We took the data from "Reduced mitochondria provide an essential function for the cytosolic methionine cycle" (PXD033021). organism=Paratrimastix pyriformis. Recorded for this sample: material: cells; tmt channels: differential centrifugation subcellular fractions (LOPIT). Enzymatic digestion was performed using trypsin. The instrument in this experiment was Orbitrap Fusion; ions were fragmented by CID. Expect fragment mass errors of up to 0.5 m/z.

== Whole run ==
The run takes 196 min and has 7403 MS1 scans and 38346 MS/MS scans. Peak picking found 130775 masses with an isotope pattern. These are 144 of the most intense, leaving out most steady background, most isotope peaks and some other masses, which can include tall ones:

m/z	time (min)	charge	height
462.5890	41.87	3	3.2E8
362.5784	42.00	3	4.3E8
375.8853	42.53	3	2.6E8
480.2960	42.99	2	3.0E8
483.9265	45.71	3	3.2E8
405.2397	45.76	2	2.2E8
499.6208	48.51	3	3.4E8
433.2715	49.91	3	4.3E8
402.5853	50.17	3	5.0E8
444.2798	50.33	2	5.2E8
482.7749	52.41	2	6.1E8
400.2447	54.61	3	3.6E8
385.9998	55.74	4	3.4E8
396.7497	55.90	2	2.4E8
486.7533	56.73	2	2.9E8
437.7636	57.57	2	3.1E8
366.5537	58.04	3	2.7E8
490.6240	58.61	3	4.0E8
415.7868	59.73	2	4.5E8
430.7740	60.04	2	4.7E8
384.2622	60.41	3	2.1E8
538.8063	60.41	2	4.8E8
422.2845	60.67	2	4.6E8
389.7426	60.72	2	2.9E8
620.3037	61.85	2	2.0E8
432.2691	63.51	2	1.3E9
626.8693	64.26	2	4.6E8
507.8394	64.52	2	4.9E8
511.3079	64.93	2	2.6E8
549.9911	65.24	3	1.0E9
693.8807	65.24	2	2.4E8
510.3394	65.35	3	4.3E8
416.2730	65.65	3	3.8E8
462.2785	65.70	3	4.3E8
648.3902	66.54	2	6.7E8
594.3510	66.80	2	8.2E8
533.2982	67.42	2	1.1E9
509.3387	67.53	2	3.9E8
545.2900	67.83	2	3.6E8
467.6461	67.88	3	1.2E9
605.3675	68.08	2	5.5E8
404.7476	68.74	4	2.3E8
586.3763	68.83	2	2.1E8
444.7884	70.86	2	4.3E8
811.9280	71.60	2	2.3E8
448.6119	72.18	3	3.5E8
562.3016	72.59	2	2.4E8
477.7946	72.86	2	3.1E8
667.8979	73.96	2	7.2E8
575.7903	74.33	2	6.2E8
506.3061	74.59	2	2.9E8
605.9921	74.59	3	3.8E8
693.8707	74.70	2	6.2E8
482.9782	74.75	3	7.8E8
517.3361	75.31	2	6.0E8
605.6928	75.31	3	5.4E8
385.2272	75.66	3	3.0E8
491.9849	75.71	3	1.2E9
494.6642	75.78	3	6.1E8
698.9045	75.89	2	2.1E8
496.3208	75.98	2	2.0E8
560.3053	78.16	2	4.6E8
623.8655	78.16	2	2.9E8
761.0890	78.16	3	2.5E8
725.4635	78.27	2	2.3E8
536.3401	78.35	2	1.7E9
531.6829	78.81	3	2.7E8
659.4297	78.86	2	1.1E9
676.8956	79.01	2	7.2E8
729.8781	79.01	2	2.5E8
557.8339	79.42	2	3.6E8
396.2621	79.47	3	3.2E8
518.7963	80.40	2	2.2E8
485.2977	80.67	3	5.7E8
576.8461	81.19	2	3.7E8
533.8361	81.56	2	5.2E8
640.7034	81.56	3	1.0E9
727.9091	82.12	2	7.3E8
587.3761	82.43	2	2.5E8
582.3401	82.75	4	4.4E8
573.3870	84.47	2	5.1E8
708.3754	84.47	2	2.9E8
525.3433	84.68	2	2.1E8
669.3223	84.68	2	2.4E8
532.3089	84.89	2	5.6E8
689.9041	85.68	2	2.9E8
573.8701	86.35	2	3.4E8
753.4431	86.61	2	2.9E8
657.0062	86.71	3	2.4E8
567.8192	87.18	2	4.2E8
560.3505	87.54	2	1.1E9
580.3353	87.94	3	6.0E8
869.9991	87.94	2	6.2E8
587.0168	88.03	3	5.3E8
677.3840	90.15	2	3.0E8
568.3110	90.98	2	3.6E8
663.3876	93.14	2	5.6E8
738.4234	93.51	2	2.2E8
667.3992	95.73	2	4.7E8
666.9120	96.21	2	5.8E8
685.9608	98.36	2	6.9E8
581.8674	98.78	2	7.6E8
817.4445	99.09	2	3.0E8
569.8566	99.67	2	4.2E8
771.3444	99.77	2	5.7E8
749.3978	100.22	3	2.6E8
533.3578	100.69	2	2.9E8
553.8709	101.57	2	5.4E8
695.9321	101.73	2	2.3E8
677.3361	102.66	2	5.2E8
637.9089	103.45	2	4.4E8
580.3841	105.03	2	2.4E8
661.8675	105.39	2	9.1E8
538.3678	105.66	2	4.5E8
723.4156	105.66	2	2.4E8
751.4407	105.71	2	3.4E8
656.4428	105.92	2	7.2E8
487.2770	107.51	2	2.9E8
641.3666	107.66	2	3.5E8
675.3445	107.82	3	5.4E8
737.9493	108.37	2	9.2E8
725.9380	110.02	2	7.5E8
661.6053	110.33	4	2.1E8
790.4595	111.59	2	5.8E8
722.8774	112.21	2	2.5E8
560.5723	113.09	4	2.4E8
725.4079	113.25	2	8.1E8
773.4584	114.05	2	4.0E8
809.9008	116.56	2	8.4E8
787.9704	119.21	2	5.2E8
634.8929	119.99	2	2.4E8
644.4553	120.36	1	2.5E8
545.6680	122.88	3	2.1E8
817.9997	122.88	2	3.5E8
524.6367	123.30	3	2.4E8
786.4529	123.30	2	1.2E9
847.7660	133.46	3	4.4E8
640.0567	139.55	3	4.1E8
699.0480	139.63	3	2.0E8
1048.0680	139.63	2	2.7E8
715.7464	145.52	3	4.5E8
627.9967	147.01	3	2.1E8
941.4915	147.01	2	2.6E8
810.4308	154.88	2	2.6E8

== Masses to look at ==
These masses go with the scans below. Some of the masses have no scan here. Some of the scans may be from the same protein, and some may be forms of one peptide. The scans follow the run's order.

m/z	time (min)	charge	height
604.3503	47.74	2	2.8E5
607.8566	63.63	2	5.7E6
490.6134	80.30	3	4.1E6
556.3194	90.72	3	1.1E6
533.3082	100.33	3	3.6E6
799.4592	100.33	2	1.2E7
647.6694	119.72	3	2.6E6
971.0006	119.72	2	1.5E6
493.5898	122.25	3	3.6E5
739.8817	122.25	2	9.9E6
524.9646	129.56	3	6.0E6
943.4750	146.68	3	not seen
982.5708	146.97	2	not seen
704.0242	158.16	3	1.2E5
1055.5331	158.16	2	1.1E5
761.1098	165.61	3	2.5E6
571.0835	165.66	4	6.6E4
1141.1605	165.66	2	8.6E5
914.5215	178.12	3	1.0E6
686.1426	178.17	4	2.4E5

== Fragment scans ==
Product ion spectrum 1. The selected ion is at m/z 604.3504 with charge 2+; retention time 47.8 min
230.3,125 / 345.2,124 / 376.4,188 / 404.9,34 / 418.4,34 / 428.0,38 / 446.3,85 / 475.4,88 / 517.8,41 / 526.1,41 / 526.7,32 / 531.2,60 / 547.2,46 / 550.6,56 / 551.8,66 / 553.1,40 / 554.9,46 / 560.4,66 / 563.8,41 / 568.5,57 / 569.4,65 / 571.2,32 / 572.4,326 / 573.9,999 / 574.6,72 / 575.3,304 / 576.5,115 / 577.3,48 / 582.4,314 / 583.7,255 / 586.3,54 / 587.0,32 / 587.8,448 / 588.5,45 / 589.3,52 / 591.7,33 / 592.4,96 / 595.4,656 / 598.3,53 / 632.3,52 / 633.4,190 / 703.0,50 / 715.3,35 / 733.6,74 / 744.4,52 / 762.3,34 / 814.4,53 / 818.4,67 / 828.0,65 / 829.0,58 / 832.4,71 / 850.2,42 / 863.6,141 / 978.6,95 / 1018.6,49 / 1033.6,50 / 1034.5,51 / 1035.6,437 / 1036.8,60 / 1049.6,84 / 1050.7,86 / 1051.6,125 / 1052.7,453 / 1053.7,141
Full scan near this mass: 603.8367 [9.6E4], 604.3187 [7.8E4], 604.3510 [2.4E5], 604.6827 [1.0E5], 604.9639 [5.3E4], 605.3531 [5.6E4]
Candidate peptides:
  (tmt)-DTEGTVK(tmt)	confident
Fragment matches:
- 345.2: b1
- 376.4: y1
- 418.4: a2
- 446.3: b2
- 475.4: y2
- 575.3: b3
- 576.5: y3
- 595.4: parent-18(2+)
- 632.3: b4
- 633.4: y4
- 733.6: b5
- 744.4: y5-18
- 814.4: b6-18
- 832.4: b6
- 863.6: y6

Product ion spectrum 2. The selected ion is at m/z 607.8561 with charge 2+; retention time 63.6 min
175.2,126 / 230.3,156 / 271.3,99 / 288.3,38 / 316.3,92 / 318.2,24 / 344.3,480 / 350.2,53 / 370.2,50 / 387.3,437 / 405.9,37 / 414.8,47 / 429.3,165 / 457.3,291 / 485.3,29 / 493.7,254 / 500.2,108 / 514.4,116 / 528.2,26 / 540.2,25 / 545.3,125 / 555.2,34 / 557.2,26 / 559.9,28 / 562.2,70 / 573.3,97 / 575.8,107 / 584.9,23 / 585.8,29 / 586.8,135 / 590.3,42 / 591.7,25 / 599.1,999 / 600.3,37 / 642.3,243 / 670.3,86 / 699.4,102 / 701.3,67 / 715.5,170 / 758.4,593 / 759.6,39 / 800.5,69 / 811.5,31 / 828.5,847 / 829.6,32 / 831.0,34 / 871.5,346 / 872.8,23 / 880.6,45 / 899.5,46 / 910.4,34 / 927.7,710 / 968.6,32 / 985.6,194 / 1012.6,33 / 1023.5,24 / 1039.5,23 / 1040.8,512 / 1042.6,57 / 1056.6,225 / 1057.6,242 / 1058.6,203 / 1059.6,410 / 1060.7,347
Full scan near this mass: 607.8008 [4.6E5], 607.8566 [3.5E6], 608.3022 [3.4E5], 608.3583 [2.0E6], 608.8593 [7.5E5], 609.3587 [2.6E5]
Candidate peptides:
  (tmt)-NIGQGEVIR	confident
Fragment matches:
- 175.2: y1
- 271.3: y2-17
- 288.3: y2
- 316.3: a1
- 344.3: b1
- 370.2: y3-17
- 387.3: y3
- 429.3: a2
- 457.3: b2
- 514.4: b3
- 573.3: y5
- 599.1: parent-18(2+)
- 642.3: b4
- 699.4: b5
- 701.3: y6
- 758.4: y7
- 759.6: y7 13C
- 800.5: a6
- 811.5: b6-17
- 828.5: b6
- 829.6: b6 13C
- 871.5: y8
- 899.5: a7
- 910.4: b7-17
- 927.7: b7
- 1012.6: a8
- 1023.5: b8-17
- 1040.8: b8

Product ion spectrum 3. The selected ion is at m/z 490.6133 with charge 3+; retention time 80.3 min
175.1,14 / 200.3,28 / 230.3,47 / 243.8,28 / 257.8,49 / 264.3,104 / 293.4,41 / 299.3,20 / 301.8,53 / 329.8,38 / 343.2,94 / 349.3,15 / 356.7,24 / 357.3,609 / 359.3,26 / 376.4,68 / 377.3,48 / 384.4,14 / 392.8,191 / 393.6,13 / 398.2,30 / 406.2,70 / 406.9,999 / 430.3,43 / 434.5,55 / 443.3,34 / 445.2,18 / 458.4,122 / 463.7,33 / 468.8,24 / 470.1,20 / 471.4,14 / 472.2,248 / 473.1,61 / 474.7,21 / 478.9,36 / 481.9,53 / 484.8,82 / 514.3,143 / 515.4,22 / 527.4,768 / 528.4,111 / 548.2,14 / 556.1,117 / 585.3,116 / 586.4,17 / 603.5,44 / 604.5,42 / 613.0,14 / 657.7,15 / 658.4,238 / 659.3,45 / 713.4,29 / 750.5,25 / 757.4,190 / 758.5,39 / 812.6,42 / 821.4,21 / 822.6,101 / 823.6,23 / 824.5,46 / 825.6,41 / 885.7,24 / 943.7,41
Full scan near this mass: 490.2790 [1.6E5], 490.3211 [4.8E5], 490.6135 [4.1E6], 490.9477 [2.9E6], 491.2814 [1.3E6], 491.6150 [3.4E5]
Candidate peptides:
  (tmt)-FHAQVMPALAR	confident
Fragment matches:
- 175.1: y1
- 264.3: y5(2+)
- 329.8: y6(2+)
- 357.3: b4(2+)
- 359.3: y3
- 406.9: b5(2+)
- 430.3: y4
- 443.3: y8(2+)
- 472.2: b6(2+)
- 478.9: y9(2+)
- 484.8: parent-18(3+)
- 514.3: b2
- 515.4: b2 13C
- 527.4: y5
- 528.4: y5 13C
- 556.1: b8(2+)
- 585.3: b3
- 586.4: b3 13C
- 658.4: y6
- 659.3: y6 13C
- 713.4: b4
- 757.4: y7
- 758.5: y7 13C

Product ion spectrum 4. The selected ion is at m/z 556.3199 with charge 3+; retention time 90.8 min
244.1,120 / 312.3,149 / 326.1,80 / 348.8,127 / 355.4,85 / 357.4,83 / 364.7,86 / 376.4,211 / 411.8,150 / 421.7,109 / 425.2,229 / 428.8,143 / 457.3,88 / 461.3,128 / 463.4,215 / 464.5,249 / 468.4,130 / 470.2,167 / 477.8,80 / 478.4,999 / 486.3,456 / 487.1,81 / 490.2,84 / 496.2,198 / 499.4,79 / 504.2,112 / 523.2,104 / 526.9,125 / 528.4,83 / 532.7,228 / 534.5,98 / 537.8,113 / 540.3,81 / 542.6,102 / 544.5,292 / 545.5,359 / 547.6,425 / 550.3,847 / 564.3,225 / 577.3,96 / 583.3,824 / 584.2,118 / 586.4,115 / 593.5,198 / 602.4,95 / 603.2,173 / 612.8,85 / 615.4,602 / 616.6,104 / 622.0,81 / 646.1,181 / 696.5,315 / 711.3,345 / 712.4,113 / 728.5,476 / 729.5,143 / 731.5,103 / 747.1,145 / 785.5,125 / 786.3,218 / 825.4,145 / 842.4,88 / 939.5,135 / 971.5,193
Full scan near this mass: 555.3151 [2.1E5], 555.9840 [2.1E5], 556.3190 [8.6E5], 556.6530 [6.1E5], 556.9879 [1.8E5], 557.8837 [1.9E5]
Candidate peptides:
  (tmt)-NISAINELSAIHR	confident
Fragment matches:
- 312.3: y2
- 348.8: y6(2+)
- 421.7: b6(2+)
- 425.2: y3
- 457.3: b2
- 470.2: y8(2+)
- 486.3: b7(2+)
- 496.2: y4
- 526.9: y9(2+)
- 550.3: parent-18(3+)
- 583.3: y5
- 584.2: y5 13C
- 586.4: b9(2+)
- 615.4: b4
- 622.0: b10(2+)
- 696.5: y6
- 728.5: b5
- 729.5: b5 13C
- 747.1: b12(2+)
- 825.4: y7
- 842.4: b6
- 939.5: y8
- 971.5: b7

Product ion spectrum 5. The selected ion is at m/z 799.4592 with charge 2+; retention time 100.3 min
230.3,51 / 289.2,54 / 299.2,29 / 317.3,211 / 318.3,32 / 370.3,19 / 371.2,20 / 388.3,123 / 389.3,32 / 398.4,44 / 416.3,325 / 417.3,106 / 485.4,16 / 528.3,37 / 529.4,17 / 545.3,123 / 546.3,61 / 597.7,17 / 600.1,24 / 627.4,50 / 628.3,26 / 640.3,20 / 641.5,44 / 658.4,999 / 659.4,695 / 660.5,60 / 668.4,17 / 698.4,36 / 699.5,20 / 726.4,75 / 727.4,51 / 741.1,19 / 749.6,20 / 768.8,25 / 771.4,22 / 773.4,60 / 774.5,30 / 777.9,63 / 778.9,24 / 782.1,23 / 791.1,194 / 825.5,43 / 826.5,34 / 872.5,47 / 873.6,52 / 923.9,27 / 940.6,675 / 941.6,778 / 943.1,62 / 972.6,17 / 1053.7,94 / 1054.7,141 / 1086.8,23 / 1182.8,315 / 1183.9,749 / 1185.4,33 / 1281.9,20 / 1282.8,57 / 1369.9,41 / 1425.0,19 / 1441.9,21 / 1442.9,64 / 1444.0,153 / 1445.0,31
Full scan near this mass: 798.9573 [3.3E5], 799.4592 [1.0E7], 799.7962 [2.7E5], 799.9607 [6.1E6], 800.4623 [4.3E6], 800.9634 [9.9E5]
Candidate peptides:
  (tmt)-SVPNVVDIPTATR	confident
Fragment matches:
- 289.2: a1
- 317.3: b1
- 388.3: a2
- 398.4: b2-18
- 416.3: b2
- 417.3: b2 13C
- 485.4: a3
- 528.3: y5-17
- 529.4: y5-17 13C
- 545.3: y5
- 627.4: b4
- 628.3: b4 13C
- 640.3: y6-18
- 658.4: y6
- 698.4: a5
- 726.4: b5
- 773.4: y7
- 774.5: y7 13C
- 825.5: b6
- 872.5: y8
- 940.6: b7
- 1053.7: b8
- 1182.8: y11

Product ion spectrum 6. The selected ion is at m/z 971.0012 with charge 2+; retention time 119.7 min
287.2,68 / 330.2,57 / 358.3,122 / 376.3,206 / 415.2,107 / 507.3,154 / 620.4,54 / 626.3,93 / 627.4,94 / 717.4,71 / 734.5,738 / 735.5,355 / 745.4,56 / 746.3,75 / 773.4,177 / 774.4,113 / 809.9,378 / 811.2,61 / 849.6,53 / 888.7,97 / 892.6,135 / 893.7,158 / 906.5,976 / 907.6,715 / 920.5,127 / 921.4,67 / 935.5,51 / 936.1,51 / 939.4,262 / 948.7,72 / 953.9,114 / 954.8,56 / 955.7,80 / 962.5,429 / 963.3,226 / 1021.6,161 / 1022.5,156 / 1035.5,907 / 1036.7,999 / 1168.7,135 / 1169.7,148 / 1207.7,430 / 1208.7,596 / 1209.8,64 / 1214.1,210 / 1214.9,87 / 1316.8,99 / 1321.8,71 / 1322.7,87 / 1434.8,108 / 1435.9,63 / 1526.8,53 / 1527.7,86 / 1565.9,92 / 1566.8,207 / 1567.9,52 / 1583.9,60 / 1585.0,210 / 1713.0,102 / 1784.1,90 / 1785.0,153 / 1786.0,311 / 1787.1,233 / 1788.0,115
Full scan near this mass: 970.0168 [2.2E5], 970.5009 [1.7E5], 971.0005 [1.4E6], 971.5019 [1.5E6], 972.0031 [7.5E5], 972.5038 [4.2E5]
Candidate peptides:
  (tmt)-GAGPNFFDGDNLMK(tmt)	confident
Fragment matches:
- 287.2: b1
- 330.2: a2
- 358.3: b2 or y1-18
- 376.3: y1
- 415.2: b3
- 507.3: y2
- 620.4: y3
- 626.3: b5
- 717.4: y4-17
- 734.5: y4
- 735.5: y4 13C
- 745.4: a6
- 773.4: b6
- 774.4: b6 13C
- 849.6: y5
- 906.5: y6
- 907.6: y6 13C
- 920.5: b7
- 921.4: b7 13C
- 1021.6: y7
- 1035.5: b8
- 1168.7: y8
- 1207.7: b10
- 1321.8: b11
- 1434.8: b12
- 1435.9: b12 13C
- 1526.8: y11
- 1565.9: b13 or y12-18
- 1566.8: y12-17
- 1567.9: y12-17 13C
- 1583.9: y12

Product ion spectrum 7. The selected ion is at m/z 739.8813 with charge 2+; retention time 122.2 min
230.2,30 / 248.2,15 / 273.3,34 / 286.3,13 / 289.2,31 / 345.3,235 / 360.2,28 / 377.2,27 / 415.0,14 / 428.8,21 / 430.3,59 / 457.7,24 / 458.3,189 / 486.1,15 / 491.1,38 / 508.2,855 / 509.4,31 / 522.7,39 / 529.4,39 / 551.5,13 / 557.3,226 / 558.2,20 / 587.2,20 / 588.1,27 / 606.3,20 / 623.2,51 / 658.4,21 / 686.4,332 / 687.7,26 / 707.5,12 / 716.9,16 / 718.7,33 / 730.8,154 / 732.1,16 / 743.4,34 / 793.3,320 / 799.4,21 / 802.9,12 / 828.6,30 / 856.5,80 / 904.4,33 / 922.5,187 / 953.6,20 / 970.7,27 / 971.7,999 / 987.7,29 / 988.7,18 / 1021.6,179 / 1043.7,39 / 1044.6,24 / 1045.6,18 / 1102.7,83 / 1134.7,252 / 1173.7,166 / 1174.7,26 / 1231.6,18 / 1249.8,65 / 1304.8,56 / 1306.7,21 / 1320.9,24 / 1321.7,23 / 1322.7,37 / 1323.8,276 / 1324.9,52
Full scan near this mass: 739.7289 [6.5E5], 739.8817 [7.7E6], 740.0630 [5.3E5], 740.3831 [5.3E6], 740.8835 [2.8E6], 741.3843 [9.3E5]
Candidate peptides:
  (tmt)-DLVEGLDMAMR	confident
Fragment matches:
- 289.2: y2-17
- 345.3: b1
- 377.2: y3
- 430.3: a2
- 458.3: b2
- 508.2: y4
- 529.4: a3
- 557.3: b3
- 558.2: b3 13C
- 623.2: y5
- 658.4: a4
- 686.4: b4
- 730.8: parent-18(2+)
- 743.4: b5
- 793.3: y7
- 828.6: a6
- 856.5: b6
- 904.4: y8-18
- 922.5: y8
- 971.7: b7
- 1021.6: y9
- 1102.7: b8
- 1134.7: y10
- 1173.7: b9
- 1174.7: b9 13C
- 1304.8: b10

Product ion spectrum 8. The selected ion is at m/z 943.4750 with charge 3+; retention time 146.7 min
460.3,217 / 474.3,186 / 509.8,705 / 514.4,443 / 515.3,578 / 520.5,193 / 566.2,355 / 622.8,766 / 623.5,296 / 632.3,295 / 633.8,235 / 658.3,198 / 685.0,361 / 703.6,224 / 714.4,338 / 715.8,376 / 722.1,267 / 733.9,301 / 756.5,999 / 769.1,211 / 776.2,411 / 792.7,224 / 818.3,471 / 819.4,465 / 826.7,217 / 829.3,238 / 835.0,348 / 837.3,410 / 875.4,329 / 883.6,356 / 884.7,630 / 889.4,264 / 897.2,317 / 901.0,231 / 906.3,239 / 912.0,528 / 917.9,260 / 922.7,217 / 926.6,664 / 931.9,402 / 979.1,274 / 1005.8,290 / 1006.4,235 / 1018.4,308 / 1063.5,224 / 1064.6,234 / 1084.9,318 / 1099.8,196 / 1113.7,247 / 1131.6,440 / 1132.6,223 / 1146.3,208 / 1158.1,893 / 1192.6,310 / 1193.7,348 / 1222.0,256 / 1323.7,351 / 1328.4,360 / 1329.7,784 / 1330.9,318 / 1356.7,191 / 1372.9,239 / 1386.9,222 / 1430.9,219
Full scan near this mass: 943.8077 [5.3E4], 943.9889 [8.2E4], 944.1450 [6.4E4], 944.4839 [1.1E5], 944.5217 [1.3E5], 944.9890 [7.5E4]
Candidate peptides:
  (tmt)-AAFLADEALLAALHENMSTDQPDR	confident
Fragment matches:
- 515.3: y4
- 632.3: b4
- 685.0: b12-18(2+)
- 703.6: b5
- 722.1: y12(2+)
- 792.7: y14(2+)
- 818.3: y7
- 883.6: b15(2+)
- 906.3: y16(2+)
- 1005.8: y18(2+) or b17(2+)
- 1018.4: b8
- 1063.5: y9
- 1113.7: b9-18
- 1131.6: b9
- 1132.6: b9 13C
- 1192.6: y10
- 1222.0: b21(2+)
- 1329.7: y11
- 1386.9: b12

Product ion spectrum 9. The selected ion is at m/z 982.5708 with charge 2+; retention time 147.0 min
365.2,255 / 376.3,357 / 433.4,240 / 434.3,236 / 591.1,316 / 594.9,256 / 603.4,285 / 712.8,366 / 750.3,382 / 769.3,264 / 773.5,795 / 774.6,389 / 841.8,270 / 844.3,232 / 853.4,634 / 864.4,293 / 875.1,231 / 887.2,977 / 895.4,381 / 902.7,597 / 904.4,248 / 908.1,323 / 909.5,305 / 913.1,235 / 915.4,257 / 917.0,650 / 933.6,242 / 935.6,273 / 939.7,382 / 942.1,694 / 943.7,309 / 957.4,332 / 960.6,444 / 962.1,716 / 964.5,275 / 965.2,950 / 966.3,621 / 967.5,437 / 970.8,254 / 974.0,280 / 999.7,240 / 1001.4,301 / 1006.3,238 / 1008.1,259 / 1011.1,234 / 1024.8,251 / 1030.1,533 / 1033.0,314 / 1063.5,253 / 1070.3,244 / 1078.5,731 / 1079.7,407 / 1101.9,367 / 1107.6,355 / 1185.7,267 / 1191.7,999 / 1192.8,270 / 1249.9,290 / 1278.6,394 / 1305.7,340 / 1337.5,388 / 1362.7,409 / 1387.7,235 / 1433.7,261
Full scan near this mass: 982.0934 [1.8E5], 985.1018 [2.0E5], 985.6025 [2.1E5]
Candidate peptides:
  (tmt)-TMEC(cam)ITLIGLAVGK(tmt)	confident
Fragment matches:
- 376.3: y1
- 433.4: y2
- 591.1: b3
- 603.4: y4
- 773.5: y6
- 774.6: y6 13C
- 864.4: b5
- 965.2: b6
- 966.3: b6 13C
- 999.7: y8
- 1078.5: b7
- 1191.7: b8
- 1192.8: b8 13C

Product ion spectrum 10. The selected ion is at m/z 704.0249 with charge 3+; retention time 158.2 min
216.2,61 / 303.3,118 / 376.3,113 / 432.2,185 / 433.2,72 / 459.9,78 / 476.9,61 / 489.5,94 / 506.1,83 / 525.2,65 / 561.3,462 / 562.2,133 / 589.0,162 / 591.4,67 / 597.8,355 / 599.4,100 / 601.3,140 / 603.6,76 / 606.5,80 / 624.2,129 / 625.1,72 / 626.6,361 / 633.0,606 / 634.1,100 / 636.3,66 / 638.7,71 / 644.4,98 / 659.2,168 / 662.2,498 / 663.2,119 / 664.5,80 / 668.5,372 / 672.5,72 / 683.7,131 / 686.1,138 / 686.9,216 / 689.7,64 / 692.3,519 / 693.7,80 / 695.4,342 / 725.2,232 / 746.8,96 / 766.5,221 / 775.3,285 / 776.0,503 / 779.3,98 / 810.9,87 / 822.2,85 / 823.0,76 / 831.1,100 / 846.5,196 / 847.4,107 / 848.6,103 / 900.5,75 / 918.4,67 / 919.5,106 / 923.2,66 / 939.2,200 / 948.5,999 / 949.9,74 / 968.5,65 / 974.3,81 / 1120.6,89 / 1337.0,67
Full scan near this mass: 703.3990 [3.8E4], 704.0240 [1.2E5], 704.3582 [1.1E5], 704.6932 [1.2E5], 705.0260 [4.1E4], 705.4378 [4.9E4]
Candidate peptides:
  NTPPDVLQAAWAALTEEQR	confident
Fragment matches:
- 216.2: b2
- 303.3: y2
- 432.2: y3
- 433.2: y3 13C
- 525.2: b5
- 561.3: y4
- 562.2: y4 13C
- 624.2: b6
- 633.0: b12(2+)
- 644.4: y5-18
- 659.2: b13-18(2+)
- 662.2: y5
- 663.2: y5 13C
- 668.5: b13(2+)
- 725.2: b14(2+)
- 766.5: b15-18(2+)
- 775.3: y6
- 831.1: b16-18(2+)
- 846.5: y7
- 900.5: y8-17
- 918.4: b9-18
- 968.5: b18(2+)

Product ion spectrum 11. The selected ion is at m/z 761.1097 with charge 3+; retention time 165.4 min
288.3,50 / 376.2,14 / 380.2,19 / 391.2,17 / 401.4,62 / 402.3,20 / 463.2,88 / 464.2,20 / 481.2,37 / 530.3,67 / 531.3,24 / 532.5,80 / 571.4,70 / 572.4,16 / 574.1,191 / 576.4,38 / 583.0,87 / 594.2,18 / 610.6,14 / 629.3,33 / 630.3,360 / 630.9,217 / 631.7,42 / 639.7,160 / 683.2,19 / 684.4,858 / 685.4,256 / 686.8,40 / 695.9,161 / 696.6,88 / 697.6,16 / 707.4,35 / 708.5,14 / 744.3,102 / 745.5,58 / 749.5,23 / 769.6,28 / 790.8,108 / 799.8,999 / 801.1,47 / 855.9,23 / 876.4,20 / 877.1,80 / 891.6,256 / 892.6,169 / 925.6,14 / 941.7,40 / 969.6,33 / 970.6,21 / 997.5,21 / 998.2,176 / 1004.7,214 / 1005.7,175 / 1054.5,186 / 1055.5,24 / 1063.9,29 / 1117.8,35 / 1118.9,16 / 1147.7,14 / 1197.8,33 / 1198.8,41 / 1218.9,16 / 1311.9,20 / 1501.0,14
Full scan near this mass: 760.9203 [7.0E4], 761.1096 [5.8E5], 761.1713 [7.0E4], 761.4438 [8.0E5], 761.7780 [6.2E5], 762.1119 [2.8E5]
Candidate peptides:
  (tmt)-GAGGVIPPNATLIFDVELLR	confident
Fragment matches:
- 288.3: y2
- 401.4: y3
- 402.3: y3 13C
- 530.3: y4
- 531.3: y4 13C
- 532.5: b10(2+)
- 571.4: b5
- 572.4: b5 13C
- 574.1: b11-18(2+)
- 583.0: b11(2+)
- 629.3: y5
- 630.3: b12-18(2+)
- 639.7: b12(2+)
- 684.4: b6
- 685.4: b6 13C
- 695.9: b13(2+)
- 744.3: y6
- 745.5: y6 13C
- 769.6: b14(2+)
- 790.8: y14-18(2+) or y14-17(2+)
- 799.8: y14(2+)
- 855.9: y15(2+)
- 891.6: y7
- 892.6: y7 13C
- 998.2: y19(2+)
- 1004.7: y8
- 1005.7: y8 13C
- 1054.5: b19(2+)
- 1117.8: y9
- 1118.9: y9 13C

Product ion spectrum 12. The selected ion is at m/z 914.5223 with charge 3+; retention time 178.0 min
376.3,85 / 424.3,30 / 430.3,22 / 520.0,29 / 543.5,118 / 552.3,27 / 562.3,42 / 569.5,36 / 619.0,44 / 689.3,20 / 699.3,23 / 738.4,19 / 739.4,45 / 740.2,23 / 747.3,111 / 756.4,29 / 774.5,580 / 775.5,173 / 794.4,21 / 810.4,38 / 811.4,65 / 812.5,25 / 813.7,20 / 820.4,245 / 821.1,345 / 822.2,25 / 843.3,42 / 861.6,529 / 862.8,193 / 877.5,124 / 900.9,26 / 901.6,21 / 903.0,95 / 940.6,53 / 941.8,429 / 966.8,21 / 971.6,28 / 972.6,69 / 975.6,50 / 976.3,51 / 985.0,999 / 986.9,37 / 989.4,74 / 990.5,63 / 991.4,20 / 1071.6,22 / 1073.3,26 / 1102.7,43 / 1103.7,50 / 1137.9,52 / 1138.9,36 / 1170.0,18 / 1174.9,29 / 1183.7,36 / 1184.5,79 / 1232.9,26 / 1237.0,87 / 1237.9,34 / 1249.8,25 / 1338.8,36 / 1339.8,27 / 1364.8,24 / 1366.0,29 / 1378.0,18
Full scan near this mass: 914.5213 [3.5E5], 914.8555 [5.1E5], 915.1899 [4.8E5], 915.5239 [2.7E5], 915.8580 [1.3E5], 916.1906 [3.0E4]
Candidate peptides:
  (tmt)-TVLPVAMPVVQQFLQSPDWK(tmt)	confident
Fragment matches:
- 376.3: y1
- 430.3: b2
- 543.5: b3
- 562.3: y2
- 619.0: b10(2+)
- 747.3: b12(2+)
- 756.4: y4-18
- 774.5: y4
- 775.5: y4 13C
- 820.4: b13(2+)
- 861.6: y5
- 862.8: y5 13C
- 877.5: b14(2+)
- 966.8: y14(2+)
- 971.6: y6-18
- 972.6: y6-17
- 985.0: b16(2+)
- 1102.7: y7
- 1137.9: b9
- 1138.9: b9 13C
- 1183.7: b19(2+)
- 1237.0: b10
- 1237.9: b10 13C
- 1249.8: y8
- 1364.8: b11

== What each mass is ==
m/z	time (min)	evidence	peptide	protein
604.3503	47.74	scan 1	(tmt)-DTEGTVK(tmt)	CCT-theta (A0ABQ8UNA1)
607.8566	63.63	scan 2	(tmt)-NIGQGEVIR	peptidylprolyl isomerase (A0ABQ8UB83)
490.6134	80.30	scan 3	(tmt)-FHAQVMPALAR	Ran-binding protein 6 (A0ABQ8UEQ8)
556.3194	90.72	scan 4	(tmt)-NISAINELSAIHR	CCT-theta (A0ABQ8UNA1)
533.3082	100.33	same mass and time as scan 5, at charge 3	(tmt)-SVPNVVDIPTATR	CCT-theta (A0ABQ8UNA1)
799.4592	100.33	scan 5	(tmt)-SVPNVVDIPTATR	CCT-theta (A0ABQ8UNA1)
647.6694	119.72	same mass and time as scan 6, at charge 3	(tmt)-GAGPNFFDGDNLMK(tmt)	Ran-binding protein 6 (A0ABQ8UEQ8)
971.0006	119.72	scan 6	(tmt)-GAGPNFFDGDNLMK(tmt)	Ran-binding protein 6 (A0ABQ8UEQ8)
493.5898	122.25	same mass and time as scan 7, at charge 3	(tmt)-DLVEGLDMAMR	CCT-theta (A0ABQ8UNA1)
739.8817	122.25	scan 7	(tmt)-DLVEGLDMAMR	CCT-theta (A0ABQ8UNA1)
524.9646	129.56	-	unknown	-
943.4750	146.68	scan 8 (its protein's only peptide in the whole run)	(tmt)-AAFLADEALLAALHENMSTDQPDR	MYND-type domain-containing protein (A0ABQ8US87) (rests on one peptide)
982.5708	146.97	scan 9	(tmt)-TMEC(cam)ITLIGLAVGK(tmt)	Ran-binding protein 6 (A0ABQ8UEQ8)
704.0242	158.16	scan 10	NTPPDVLQAAWAALTEEQR	Ran-binding protein 6 (A0ABQ8UEQ8)
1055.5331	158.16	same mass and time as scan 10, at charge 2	NTPPDVLQAAWAALTEEQR	Ran-binding protein 6 (A0ABQ8UEQ8)
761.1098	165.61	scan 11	(tmt)-GAGGVIPPNATLIFDVELLR	peptidylprolyl isomerase (A0ABQ8UB83)
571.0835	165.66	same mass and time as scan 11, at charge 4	(tmt)-GAGGVIPPNATLIFDVELLR	peptidylprolyl isomerase (A0ABQ8UB83)
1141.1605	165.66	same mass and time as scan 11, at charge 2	(tmt)-GAGGVIPPNATLIFDVELLR	peptidylprolyl isomerase (A0ABQ8UB83)
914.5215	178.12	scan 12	(tmt)-TVLPVAMPVVQQFLQSPDWK(tmt)	Ran-binding protein 6 (A0ABQ8UEQ8)
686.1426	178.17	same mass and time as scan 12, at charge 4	(tmt)-TVLPVAMPVVQQFLQSPDWK(tmt)	Ran-binding protein 6 (A0ABQ8UEQ8)

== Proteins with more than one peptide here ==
- Scans 1, 4, 5 and 7: 4 peptides of CCT-theta (PAPYR_2880, A0ABQ8UNA1). These scans cover residues 20-32, 115-125, 138-150 and 215-221 of its 535 residues.
- Scans 2 and 11: 2 peptides of peptidylprolyl isomerase (PAPYR_9956, A0ABQ8UB83). These scans cover residues 49-57 and 86-105 of its 107 residues.
- Scans 3, 6, 9, 10 and 12: 5 peptides of Ran-binding protein 6 (PAPYR_8082, A0ABQ8UEQ8). These scans cover residues 467-486, 552-562, 665-678, 890-903 and 1176-1194 of its 1201 residues.